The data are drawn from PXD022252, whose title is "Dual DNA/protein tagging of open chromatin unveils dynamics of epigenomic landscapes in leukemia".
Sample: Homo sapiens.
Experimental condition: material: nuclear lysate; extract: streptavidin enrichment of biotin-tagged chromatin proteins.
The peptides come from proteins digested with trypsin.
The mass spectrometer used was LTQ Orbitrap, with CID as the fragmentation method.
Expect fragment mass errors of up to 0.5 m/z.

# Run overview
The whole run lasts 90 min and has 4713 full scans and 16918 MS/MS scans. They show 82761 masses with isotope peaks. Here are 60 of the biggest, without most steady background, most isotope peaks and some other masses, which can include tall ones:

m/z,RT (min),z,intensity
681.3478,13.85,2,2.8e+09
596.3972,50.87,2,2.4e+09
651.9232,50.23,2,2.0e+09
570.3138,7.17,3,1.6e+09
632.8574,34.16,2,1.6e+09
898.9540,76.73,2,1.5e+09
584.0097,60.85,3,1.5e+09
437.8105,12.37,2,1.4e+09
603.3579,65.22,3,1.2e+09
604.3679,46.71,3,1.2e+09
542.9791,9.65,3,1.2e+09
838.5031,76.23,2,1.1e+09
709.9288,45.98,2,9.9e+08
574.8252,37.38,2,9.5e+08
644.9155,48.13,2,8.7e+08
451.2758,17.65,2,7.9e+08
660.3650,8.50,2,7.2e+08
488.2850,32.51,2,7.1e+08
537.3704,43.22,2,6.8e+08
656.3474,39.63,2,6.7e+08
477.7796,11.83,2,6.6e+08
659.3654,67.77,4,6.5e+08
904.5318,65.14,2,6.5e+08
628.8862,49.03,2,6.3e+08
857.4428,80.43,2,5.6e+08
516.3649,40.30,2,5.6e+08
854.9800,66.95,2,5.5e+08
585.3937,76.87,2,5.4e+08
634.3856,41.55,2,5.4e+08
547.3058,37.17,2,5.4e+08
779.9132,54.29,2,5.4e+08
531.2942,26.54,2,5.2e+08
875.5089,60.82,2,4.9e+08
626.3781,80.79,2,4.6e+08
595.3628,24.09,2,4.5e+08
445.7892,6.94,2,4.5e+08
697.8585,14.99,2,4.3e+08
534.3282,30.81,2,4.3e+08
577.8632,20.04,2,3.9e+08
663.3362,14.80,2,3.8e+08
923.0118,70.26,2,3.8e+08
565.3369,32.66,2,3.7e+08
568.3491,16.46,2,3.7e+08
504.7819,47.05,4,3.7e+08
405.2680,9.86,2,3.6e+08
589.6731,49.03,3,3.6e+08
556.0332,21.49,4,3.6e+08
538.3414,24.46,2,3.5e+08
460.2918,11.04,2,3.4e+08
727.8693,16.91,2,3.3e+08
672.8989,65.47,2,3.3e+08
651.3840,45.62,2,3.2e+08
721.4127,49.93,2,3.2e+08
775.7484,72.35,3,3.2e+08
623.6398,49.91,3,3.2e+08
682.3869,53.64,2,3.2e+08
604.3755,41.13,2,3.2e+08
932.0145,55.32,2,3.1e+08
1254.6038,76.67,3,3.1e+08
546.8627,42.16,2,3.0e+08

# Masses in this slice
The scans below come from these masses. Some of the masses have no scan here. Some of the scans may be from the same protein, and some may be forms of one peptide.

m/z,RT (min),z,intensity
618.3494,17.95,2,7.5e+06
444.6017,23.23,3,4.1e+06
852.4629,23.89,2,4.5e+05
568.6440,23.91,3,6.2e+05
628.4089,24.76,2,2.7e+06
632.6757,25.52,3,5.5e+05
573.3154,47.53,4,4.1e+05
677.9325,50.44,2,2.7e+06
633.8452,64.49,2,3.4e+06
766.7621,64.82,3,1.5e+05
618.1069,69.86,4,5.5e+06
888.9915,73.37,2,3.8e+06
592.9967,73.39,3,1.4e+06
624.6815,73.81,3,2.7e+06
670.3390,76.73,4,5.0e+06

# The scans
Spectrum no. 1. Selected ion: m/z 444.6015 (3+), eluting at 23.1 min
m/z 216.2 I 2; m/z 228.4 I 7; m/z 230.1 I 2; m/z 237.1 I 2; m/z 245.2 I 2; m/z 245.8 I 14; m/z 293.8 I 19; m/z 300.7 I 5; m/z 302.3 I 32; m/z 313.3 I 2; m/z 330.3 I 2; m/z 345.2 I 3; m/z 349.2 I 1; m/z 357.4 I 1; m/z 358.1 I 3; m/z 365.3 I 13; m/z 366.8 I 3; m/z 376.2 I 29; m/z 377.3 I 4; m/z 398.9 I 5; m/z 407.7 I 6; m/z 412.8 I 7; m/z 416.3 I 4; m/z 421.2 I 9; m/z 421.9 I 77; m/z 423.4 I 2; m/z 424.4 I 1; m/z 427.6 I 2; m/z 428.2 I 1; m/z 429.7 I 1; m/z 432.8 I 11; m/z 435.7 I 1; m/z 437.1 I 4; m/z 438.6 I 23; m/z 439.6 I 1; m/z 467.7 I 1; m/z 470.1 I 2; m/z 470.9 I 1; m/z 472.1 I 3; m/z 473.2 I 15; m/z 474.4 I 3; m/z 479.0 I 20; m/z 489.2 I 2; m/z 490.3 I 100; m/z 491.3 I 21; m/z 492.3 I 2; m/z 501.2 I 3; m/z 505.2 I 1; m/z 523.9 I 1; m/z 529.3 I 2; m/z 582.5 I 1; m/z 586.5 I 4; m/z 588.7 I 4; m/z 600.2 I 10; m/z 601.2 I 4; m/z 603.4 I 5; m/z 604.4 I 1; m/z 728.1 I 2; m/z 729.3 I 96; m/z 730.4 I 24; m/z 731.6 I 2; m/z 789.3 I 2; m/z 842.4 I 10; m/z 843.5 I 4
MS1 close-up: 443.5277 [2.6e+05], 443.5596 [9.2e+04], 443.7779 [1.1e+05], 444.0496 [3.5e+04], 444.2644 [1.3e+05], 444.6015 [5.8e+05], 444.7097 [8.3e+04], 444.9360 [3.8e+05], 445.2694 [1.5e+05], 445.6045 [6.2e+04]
Best match: [+229.1629]-LEGAEINK[+229.1629]
Assignment confidence: 75%
Other contenders: [+229.1629]-LQEELNK[+229.1629] [25%]
More than one peptide fits the precursor and some of the fragments.
Protein: Kinesin-like protein KIF2A (KIF2A, O00139) (or a close relative), if the peptide is right
Interpreted peaks (top candidate):
m/z 376.2: y1+
m/z 490.3: y2+
m/z 245.8: y2++
m/z 603.4: y3+
m/z 302.3: y3++
m/z 366.8: y4++
m/z 529.3: b3+
m/z 600.2: b4+
m/z 300.7: b4++
m/z 729.3: b5+
m/z 365.3: b5++
m/z 842.4: b6+
m/z 421.9: b6++
m/z 479.0: b7++
m/z 473.2: y2-NH3+
m/z 501.2: a3+
m/z 438.6: precursor-H2O+++
m/z 377.3: y1+ isotope
m/z 474.4: y2-NH3+ isotope
m/z 491.3: y2+ isotope
m/z 601.2: b4+ isotope
m/z 604.4: y3+ isotope
m/z 730.4: b5+ isotope
m/z 843.5: b6+ isotope

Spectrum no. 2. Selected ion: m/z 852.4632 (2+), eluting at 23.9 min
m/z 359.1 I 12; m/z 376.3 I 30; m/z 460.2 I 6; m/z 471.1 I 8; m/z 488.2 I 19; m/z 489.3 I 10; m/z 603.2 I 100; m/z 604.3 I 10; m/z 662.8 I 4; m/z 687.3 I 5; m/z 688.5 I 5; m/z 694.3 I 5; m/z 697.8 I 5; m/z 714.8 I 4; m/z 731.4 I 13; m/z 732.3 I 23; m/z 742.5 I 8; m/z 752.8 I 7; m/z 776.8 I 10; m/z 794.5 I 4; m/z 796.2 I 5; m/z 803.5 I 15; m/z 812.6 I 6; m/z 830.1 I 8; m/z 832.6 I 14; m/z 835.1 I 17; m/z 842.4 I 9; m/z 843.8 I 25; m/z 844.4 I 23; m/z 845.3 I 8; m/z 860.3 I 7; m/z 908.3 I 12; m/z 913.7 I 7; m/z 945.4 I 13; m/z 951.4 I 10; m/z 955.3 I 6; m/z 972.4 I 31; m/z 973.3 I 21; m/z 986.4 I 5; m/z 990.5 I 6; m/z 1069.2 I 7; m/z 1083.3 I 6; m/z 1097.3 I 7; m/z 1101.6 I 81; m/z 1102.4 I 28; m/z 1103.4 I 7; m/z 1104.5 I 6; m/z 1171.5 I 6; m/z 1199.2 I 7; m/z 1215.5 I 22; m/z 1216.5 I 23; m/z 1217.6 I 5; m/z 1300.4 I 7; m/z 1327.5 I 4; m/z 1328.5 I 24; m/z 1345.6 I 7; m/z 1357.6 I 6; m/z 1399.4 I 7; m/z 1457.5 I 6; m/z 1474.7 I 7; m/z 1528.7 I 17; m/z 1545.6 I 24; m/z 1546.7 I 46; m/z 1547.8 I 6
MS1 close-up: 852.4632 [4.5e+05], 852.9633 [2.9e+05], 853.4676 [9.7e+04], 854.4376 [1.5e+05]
Best match: [+229.1629]-EEDEQLQNLK[+229.1629]
Assignment confidence: 99%
Protein: Ras association domain-containing protein 3 (RASSF3, Q86WH2)
Interpreted peaks:
m/z 376.3: y1+
m/z 731.4: y4+
m/z 844.4: y5+
m/z 972.4: y6+
m/z 1101.6: y7+
m/z 1216.5: y8+
m/z 1345.6: y9+
m/z 359.1: b1+
m/z 488.2: b2+
m/z 732.3: b4+
m/z 860.3: b5+
m/z 1215.5: b8+
m/z 1328.5: b9+
m/z 1327.5: y9-H2O+
m/z 842.4: b5-H2O+
m/z 955.3: b6-H2O+
m/z 1083.3: b7-H2O+
m/z 460.2: a2+
m/z 945.4: a6+
m/z 471.1: b2-NH3+ or y2-H2O+
m/z 603.2: b3+ or y3+
m/z 845.3: y5+ isotope
m/z 1102.4: y7+ isotope
m/z 1217.6: y8+ isotope

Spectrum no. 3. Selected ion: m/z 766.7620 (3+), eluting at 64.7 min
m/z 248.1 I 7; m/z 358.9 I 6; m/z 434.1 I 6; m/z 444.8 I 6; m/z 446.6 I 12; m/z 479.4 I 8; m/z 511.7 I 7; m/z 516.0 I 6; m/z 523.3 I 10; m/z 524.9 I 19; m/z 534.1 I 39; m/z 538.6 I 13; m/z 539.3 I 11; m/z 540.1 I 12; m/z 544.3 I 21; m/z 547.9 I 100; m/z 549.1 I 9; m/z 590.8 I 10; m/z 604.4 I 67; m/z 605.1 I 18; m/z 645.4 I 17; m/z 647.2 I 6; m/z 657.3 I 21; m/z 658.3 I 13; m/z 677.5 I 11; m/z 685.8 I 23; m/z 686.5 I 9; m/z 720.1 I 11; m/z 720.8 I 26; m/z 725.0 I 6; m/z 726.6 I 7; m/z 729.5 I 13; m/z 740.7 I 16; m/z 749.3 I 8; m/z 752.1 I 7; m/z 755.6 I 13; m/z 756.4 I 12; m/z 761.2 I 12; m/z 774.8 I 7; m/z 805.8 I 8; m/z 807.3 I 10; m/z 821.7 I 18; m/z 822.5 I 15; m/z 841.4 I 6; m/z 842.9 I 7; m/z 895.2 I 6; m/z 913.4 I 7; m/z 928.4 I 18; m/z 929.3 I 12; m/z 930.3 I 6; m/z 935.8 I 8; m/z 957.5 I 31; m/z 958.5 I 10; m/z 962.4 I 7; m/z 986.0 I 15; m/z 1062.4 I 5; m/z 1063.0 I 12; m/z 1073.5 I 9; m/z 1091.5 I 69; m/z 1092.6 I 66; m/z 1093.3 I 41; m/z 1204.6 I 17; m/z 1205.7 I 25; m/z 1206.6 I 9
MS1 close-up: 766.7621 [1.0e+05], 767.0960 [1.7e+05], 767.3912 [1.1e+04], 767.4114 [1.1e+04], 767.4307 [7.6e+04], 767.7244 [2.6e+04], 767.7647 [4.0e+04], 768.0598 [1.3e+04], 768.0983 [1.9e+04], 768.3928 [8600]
Best match: [+229.1629]-SQVTPNTHIYSALINAAIR
Assignment confidence: 99%
Protein: Pentatricopeptide repeat-containing protein 1, mitochondrial (PTCD1, O75127)
Interpreted peaks:
m/z 657.3: y6+
m/z 841.4: y8+
m/z 928.4: y9+
m/z 1091.5: y10+
m/z 1204.6: y11+
m/z 645.4: b4+
m/z 957.5: b7+
m/z 547.9: b8++
m/z 604.4: b9++
m/z 685.8: b10++
m/z 729.5: b11++
m/z 821.7: b13++
m/z 1063.0: b18++
m/z 544.3: y5+ or b3+
m/z 929.3: y9+ isotope
m/z 958.5: b7+ isotope

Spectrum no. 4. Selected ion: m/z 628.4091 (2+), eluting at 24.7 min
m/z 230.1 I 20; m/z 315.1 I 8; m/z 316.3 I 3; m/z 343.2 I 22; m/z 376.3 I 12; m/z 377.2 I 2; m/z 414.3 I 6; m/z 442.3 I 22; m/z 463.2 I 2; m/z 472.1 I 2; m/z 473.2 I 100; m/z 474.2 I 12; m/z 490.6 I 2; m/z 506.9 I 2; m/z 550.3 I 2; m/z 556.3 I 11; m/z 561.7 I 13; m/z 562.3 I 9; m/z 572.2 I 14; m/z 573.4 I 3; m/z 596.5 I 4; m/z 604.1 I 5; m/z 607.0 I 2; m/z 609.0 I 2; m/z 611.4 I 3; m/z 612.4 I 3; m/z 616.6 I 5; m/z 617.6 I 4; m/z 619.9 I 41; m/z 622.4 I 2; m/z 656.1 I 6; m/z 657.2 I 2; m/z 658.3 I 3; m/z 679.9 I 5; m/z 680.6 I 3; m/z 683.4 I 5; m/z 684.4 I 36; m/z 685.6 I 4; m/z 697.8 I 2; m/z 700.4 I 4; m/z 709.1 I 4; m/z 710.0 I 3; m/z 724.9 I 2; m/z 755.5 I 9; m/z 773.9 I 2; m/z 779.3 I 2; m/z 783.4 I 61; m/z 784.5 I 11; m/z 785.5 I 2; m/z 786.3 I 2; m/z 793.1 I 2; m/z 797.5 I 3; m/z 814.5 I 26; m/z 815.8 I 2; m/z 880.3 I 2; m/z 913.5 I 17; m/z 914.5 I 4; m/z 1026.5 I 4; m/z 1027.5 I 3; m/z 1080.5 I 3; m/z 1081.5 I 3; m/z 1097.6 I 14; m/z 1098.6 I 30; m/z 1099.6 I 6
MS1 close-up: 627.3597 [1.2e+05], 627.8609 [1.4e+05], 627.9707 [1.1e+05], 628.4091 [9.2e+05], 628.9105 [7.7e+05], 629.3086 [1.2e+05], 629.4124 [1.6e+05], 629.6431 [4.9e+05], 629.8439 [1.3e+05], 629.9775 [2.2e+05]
Best match: [+229.1629]-QNVLVPK[+229.1629]
Assignment confidence: 45%
Protein: Putative uncharacterized protein C3orf49 (C3orf49, Q96BT1), if the peptide is right
Interpreted peaks:
m/z 376.3: y1+
m/z 473.2: y2+
m/z 572.2: y3+
m/z 343.2: y4++
m/z 784.5: y5+
m/z 472.1: b2+
m/z 684.4: b4+
m/z 783.4: b5+
m/z 755.5: a5+
m/z 377.2: y1+ isotope
m/z 474.2: y2+ isotope
m/z 785.5: y5+ isotope

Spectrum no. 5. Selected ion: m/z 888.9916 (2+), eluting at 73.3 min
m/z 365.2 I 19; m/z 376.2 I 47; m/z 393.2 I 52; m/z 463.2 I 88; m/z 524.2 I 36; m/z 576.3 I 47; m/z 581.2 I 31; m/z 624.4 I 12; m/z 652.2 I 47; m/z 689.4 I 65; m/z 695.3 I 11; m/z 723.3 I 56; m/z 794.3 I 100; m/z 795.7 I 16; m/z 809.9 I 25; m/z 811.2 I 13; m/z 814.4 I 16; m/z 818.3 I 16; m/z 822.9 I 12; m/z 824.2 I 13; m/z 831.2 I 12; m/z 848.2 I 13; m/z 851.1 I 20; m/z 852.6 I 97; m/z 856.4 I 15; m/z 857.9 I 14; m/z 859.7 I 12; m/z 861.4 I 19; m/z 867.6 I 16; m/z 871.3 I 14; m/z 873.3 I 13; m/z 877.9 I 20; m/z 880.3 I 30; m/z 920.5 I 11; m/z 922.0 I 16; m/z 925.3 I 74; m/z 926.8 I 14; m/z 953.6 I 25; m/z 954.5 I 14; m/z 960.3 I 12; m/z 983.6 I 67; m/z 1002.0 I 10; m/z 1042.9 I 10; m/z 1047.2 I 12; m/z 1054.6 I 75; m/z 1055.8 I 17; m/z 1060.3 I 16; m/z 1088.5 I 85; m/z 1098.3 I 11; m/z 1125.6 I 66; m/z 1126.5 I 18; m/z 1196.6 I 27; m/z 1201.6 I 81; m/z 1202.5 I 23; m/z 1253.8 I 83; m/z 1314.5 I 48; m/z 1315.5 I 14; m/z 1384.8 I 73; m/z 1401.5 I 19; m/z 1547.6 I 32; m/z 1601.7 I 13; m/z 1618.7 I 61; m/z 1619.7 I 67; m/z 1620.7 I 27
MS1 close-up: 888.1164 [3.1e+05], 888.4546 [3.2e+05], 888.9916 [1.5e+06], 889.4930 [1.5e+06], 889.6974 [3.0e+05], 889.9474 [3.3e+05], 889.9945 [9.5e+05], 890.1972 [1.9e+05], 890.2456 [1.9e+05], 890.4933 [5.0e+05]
Best match: [+229.1629]-YMGAAAMYLISK[+229.1629]
Assignment confidence: 99%
Protein: Prostaglandin E synthase 2 (PTGES2, Q9H7Z7)
Interpreted peaks:
m/z 376.2: y1+
m/z 463.2: y2+
m/z 576.3: y3+
m/z 689.4: y4+
m/z 852.6: y5+
m/z 983.6: y6+
m/z 1054.6: y7+
m/z 1125.6: y8+
m/z 1196.6: y9+
m/z 1253.8: y10+
m/z 1384.8: y11+
m/z 393.2: b1+
m/z 524.2: b2+
m/z 581.2: b3+
m/z 652.2: b4+
m/z 723.3: b5+
m/z 794.3: b6+
m/z 925.3: b7+
m/z 1088.5: b8+
m/z 1201.6: b9+
m/z 1314.5: b10+
m/z 1401.5: b11+
m/z 365.2: a1+
m/z 624.4: a4+
m/z 695.3: a5+
m/z 880.3: precursor-H2O++
m/z 1126.5: y8+ isotope
m/z 1202.5: b9+ isotope
m/z 1315.5: b10+ isotope

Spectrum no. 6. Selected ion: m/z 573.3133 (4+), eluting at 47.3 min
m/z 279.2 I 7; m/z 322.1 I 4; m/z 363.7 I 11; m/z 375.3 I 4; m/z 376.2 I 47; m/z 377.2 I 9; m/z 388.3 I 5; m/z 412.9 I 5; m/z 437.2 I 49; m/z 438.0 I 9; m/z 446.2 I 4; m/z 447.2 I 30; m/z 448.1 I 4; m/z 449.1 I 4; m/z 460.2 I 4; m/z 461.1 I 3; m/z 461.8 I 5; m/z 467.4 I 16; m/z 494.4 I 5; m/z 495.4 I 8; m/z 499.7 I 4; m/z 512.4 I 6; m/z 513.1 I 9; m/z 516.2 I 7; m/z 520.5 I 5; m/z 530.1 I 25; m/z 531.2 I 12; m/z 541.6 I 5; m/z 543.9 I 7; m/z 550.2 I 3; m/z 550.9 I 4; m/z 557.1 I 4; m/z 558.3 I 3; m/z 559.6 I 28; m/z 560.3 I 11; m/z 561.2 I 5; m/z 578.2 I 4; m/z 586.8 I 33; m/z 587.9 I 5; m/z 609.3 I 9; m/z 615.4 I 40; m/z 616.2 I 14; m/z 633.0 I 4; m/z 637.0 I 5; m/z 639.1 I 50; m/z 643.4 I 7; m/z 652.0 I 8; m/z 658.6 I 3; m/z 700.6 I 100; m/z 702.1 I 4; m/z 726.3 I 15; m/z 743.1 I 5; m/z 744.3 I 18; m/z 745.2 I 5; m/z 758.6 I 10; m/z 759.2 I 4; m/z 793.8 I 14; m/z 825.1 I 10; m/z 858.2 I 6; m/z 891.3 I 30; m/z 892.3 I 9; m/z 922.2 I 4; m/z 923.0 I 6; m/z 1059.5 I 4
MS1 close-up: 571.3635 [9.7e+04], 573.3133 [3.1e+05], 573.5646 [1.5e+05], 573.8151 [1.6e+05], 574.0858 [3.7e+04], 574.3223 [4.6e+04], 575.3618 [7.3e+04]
Best match: [+229.1629]-EQGVTFPAIGSQAAEQAK[+229.1629]
Assignment confidence: 99%
Protein: Signal transducing adapter molecule 1 (STAM, Q92783)
Interpreted peaks:
m/z 376.2: y1+
m/z 447.2: y2+
m/z 559.6: y9++
m/z 652.0: y11++
m/z 700.6: y12++
m/z 744.3: b5+
m/z 891.3: b6+
m/z 1059.5: b8+
m/z 586.8: b9++
m/z 615.4: b10++
m/z 758.6: b13++
m/z 793.8: b14++
m/z 726.3: b5-H2O+
m/z 516.2: a3+
m/z 377.2: y1+ isotope
m/z 448.1: y2+ isotope
m/z 745.2: b5+ isotope
m/z 892.3: b6+ isotope

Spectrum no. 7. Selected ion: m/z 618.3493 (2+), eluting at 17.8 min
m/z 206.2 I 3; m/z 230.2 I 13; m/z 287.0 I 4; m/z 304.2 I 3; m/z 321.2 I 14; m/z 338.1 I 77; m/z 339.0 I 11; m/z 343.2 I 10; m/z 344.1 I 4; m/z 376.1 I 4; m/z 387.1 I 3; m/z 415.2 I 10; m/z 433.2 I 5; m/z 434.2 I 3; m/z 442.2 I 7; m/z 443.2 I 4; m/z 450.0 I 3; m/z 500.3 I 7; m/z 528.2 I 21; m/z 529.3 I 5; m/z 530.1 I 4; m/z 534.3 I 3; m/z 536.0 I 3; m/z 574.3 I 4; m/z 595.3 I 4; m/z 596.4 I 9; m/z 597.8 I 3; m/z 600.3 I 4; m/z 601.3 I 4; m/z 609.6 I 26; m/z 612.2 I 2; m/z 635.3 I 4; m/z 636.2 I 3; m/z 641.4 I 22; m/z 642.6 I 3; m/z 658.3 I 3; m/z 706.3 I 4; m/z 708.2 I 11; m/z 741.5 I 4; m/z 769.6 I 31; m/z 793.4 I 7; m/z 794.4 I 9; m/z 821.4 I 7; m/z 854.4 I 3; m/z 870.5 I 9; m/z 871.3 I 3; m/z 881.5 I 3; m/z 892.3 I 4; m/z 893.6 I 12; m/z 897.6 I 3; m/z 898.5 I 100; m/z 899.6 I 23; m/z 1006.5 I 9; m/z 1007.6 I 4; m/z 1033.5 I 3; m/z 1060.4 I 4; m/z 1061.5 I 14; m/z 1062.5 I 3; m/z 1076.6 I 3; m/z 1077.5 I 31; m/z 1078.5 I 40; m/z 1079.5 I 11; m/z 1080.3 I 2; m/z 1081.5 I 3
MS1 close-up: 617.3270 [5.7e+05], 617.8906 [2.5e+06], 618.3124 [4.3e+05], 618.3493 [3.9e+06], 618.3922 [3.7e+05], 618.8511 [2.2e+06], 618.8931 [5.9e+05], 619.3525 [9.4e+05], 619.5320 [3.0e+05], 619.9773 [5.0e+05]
Best match: [+229.1629]-GQILQEYR
Assignment confidence: 99%
Protein: RNA polymerase II elongation factor ELL (ELL, P55199)
Interpreted peaks:
m/z 338.1: y2+
m/z 595.3: y4+
m/z 708.2: y5+
m/z 821.4: y6+
m/z 287.0: b1+
m/z 415.2: b2+
m/z 528.2: b3+
m/z 641.4: b4+
m/z 769.6: b5+
m/z 898.5: b6+
m/z 1061.5: b7+
m/z 321.2: y2-NH3+
m/z 881.5: b6-NH3+
m/z 387.1: a2+
m/z 500.3: a3+
m/z 870.5: a6+
m/z 609.6: precursor-H2O++
m/z 529.3: b3+ isotope
m/z 642.6: b4+ isotope
m/z 899.6: b6+ isotope
m/z 1062.5: b7+ isotope

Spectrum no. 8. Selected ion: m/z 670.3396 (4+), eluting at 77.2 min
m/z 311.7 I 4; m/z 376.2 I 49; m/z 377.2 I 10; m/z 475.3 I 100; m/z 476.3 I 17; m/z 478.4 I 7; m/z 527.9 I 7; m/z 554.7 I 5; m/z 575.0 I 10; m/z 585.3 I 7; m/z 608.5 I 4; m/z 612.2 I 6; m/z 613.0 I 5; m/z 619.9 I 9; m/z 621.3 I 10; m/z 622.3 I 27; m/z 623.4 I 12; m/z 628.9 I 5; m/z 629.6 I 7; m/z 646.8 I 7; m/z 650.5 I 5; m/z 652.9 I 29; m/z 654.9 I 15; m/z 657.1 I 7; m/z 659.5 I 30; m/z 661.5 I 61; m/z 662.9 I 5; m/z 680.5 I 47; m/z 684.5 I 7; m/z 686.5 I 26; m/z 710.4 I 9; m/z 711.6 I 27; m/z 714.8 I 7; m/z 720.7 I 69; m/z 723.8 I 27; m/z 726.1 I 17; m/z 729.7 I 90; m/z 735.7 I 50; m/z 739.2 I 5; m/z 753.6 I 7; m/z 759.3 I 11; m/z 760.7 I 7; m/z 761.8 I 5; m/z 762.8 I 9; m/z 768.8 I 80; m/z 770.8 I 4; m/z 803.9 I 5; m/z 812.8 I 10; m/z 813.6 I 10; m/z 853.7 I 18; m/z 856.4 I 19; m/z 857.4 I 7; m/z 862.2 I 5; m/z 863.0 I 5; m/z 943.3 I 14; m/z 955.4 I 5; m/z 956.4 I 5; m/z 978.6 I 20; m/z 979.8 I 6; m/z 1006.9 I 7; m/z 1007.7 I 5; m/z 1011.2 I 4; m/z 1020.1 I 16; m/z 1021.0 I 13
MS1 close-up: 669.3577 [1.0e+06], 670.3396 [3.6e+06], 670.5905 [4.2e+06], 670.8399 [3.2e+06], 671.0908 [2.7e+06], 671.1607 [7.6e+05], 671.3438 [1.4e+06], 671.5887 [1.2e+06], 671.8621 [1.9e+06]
Best match: not identified

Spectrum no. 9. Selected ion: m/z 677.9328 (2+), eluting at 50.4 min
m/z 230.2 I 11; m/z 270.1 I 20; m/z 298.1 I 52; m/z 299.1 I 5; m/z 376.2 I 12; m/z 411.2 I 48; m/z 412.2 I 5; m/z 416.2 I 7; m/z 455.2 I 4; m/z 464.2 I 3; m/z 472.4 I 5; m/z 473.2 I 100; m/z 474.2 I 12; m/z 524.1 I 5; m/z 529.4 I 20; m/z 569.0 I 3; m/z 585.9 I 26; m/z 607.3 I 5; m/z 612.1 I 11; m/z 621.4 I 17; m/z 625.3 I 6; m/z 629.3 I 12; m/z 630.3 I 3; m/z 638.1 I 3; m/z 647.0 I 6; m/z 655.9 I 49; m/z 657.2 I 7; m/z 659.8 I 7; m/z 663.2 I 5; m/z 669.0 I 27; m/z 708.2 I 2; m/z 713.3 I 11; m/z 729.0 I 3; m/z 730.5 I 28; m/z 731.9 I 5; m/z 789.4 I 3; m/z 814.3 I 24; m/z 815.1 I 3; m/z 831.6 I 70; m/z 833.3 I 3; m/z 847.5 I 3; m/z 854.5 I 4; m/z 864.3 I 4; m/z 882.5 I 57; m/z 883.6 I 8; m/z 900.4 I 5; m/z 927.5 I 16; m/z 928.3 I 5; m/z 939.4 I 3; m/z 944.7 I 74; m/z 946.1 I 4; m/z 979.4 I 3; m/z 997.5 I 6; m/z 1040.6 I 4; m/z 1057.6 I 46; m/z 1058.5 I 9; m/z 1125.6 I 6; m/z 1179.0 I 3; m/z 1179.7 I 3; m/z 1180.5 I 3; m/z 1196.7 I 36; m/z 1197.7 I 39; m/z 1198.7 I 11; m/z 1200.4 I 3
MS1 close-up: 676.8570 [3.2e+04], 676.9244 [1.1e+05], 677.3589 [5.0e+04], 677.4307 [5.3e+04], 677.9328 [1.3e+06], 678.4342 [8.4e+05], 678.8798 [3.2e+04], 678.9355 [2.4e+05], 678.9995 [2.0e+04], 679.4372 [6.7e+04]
Best match: [+42.0106]-AAILLTTRPK[+229.1629]
Assignment confidence: 99%
Protein: Zinc finger protein 92 homolog (ZFP92, A6NM28)
Interpreted peaks:
m/z 376.2: y1+
m/z 473.2: y2+
m/z 629.3: y3+
m/z 730.5: y4+
m/z 831.6: y5+
m/z 944.7: y6+
m/z 1057.6: y7+
m/z 529.4: y7++
m/z 585.9: y8++
m/z 621.4: y9++
m/z 298.1: b3+
m/z 411.2: b4+
m/z 524.1: b5+
m/z 625.3: b6+
m/z 882.5: b8+
m/z 979.4: b9+
m/z 455.2: y2-H2O+
m/z 713.3: y4-NH3+
m/z 927.5: y6-NH3+
m/z 1040.6: y7-NH3+
m/z 607.3: b6-H2O+
m/z 270.1: a3+
m/z 854.5: a8+
m/z 669.0: precursor-H2O++
m/z 412.2: b4+ isotope
m/z 474.2: y2+ isotope
m/z 630.3: y3+ isotope
m/z 883.6: b8+ isotope
m/z 928.3: y6-NH3+ isotope
m/z 1058.5: y7+ isotope

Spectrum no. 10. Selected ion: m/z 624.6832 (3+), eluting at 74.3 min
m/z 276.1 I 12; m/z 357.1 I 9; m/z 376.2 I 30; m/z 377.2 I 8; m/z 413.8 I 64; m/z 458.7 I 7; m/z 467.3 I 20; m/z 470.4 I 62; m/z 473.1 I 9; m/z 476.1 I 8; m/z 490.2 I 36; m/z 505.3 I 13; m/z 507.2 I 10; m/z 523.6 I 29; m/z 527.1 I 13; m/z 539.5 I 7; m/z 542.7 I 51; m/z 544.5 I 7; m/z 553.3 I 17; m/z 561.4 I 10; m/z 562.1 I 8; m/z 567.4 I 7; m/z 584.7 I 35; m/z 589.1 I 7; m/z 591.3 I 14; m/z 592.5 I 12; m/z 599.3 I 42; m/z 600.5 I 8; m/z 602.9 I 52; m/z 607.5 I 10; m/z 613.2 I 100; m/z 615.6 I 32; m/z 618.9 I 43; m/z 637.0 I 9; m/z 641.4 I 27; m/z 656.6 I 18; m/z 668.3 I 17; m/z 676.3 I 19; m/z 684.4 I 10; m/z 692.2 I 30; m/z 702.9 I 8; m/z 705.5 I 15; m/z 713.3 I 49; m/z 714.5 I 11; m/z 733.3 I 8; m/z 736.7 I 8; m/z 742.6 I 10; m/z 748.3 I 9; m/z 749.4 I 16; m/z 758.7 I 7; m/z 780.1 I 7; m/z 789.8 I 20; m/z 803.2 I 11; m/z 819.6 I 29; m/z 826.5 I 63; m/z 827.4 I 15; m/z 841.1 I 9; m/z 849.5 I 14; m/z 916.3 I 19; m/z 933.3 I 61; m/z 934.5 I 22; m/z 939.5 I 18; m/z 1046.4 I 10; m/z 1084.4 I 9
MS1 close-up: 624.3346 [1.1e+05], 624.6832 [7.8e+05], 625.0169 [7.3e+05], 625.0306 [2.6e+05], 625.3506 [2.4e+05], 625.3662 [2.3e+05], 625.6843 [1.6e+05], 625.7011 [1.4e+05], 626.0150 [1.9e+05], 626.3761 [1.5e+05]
Best match: [+229.1629]-LLEQILNNNDSLTR
Assignment confidence: 99%
Protein: Protein TALPID3 (KIAA0586, Q9BVV6)
Interpreted peaks:
m/z 276.1: y2+
m/z 476.1: y4+
m/z 591.3: y5+
m/z 705.5: y6+
m/z 933.3: y8+
m/z 467.3: y8++
m/z 1046.4: y9+
m/z 523.6: y9++
m/z 713.3: b4+
m/z 826.5: b5+
m/z 413.8: b5++
m/z 939.5: b6+
m/z 470.4: b6++
m/z 584.7: b8++
m/z 641.4: b9++
m/z 742.6: b11++
m/z 849.5: b13++
m/z 567.4: b3-H2O+
m/z 618.9: precursor-H2O+++
m/z 714.5: b4+ isotope
m/z 827.4: b5+ isotope

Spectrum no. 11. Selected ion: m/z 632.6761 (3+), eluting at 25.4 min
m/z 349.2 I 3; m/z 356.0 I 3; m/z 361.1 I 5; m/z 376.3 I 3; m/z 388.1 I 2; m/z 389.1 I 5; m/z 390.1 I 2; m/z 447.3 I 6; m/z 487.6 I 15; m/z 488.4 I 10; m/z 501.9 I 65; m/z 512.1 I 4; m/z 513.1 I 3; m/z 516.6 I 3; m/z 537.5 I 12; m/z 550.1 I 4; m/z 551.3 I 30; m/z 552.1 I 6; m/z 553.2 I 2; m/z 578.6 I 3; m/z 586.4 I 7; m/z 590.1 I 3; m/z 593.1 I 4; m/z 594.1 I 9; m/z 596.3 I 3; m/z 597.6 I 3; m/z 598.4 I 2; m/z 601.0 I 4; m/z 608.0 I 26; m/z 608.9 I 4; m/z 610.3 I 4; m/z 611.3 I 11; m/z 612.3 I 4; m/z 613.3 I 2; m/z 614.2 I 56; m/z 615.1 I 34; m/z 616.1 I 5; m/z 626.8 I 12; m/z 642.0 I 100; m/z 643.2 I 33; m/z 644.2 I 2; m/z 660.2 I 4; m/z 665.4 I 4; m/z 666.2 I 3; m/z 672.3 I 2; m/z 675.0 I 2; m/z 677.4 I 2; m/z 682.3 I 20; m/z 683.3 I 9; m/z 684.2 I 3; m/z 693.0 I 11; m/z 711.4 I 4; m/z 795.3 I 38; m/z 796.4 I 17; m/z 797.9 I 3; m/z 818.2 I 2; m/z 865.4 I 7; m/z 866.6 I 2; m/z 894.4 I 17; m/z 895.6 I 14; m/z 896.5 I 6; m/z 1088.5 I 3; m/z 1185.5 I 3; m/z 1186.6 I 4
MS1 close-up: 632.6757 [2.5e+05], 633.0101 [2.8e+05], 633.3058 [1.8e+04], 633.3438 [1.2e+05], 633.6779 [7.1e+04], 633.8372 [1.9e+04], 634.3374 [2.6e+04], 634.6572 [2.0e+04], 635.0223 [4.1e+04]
Best match: [+229.1629]-ASPEPPGHVLAVYSSR
Assignment confidence: 99%
Protein: Calpain-15 (CAPN15, O75808)
Interpreted peaks:
m/z 349.2: y3+
m/z 512.1: y4+
m/z 611.3: y5+
m/z 682.3: y6+
m/z 795.3: y7+
m/z 894.4: y8+
m/z 1088.5: y10+
m/z 1185.5: y11+
m/z 642.0: y12++
m/z 388.1: b2+
m/z 614.2: b4+
m/z 711.4: b5+
m/z 865.4: b7+
m/z 501.9: b8++
m/z 551.3: b9++
m/z 608.0: b10++
m/z 693.0: b12++
m/z 594.1: y5-NH3+
m/z 596.3: b4-H2O+
m/z 626.8: precursor-H2O+++
m/z 612.3: y5+ isotope
m/z 683.3: y6+ isotope
m/z 796.4: y7+ isotope

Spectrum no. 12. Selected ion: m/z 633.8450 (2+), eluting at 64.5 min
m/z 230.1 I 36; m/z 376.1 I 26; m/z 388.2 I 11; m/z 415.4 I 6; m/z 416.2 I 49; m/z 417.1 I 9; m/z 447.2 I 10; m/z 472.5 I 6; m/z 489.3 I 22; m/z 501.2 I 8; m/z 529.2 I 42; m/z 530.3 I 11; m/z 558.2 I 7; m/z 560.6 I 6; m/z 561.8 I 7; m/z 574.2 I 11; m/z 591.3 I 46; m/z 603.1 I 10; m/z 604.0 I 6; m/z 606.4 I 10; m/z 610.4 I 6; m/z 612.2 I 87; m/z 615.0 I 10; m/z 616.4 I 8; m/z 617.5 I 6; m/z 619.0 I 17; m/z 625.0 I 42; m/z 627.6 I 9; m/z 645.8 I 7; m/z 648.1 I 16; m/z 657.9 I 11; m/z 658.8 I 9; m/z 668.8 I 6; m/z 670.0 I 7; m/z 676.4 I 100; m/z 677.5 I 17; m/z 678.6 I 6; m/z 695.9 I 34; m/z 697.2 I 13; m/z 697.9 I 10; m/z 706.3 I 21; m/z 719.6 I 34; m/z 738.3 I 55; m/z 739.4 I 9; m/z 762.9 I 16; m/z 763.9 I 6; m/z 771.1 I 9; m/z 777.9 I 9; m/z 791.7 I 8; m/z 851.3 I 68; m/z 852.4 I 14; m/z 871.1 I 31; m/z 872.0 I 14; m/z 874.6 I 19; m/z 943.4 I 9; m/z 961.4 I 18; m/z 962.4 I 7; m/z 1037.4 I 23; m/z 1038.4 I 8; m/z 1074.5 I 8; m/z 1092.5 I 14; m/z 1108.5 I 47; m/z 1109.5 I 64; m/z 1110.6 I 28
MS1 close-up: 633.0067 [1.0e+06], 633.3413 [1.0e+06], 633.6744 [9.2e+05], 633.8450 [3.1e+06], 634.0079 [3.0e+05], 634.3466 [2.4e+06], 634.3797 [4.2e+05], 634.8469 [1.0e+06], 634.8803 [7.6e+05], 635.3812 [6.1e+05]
Best match: [+229.1629]-WLFPTSMR
Assignment confidence: 99%
Protein: Lysosomal thioesterase PPT2 (PPT2, Q9UMR5)
Interpreted peaks:
m/z 591.3: y5+
m/z 738.3: y6+
m/z 851.3: y7+
m/z 416.2: b1+
m/z 529.2: b2+
m/z 676.4: b3+
m/z 874.6: b5+
m/z 961.4: b6+
m/z 1092.5: b7+
m/z 376.1: y3-NH3+
m/z 574.2: y5-NH3+
m/z 943.4: b6-H2O+
m/z 1074.5: b7-H2O+
m/z 388.2: a1+
m/z 501.2: a2+
m/z 625.0: precursor-H2O++
m/z 417.1: b1+ isotope
m/z 530.3: b2+ isotope
m/z 677.5: b3+ isotope
m/z 739.4: y6+ isotope
m/z 852.4: y7+ isotope
m/z 962.4: b6+ isotope

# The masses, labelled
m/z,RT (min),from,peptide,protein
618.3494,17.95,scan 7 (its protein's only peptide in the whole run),[+229.1629]-GQILQEYR,ELL (rests on one peptide)
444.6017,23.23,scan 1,[+229.1629]-LEGAEINK[+229.1629] (uncertain),"KIF2A (or a close relative), if the peptide is right"
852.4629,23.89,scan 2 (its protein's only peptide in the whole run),[+229.1629]-EEDEQLQNLK[+229.1629],RASSF3 (rests on one peptide)
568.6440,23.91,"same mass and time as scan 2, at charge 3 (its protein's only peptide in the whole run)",[+229.1629]-EEDEQLQNLK[+229.1629],RASSF3 (rests on one peptide)
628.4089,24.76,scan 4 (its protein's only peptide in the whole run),[+229.1629]-QNVLVPK[+229.1629] (only a guess),"C3orf49, if the peptide is right (rests on one peptide)"
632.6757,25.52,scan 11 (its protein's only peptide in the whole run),[+229.1629]-ASPEPPGHVLAVYSSR,CAPN15 (rests on one peptide)
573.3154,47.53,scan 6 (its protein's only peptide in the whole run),[+229.1629]-EQGVTFPAIGSQAAEQAK[+229.1629],STAM (rests on one peptide)
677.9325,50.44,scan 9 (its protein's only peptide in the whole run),[+42.0106]-AAILLTTRPK[+229.1629],ZFP92 (rests on one peptide)
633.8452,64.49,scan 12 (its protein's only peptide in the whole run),[+229.1629]-WLFPTSMR,PPT2 (rests on one peptide)
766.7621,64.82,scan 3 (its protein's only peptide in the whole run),[+229.1629]-SQVTPNTHIYSALINAAIR,PTCD1 (rests on one peptide)
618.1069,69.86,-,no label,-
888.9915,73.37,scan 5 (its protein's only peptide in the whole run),[+229.1629]-YMGAAAMYLISK[+229.1629],PTGES2 (rests on one peptide)
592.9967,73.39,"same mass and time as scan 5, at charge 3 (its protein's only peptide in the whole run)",[+229.1629]-YMGAAAMYLISK[+229.1629],PTGES2 (rests on one peptide)
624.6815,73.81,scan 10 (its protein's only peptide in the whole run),[+229.1629]-LLEQILNNNDSLTR,KIAA0586 (rests on one peptide)
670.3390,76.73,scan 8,no label,-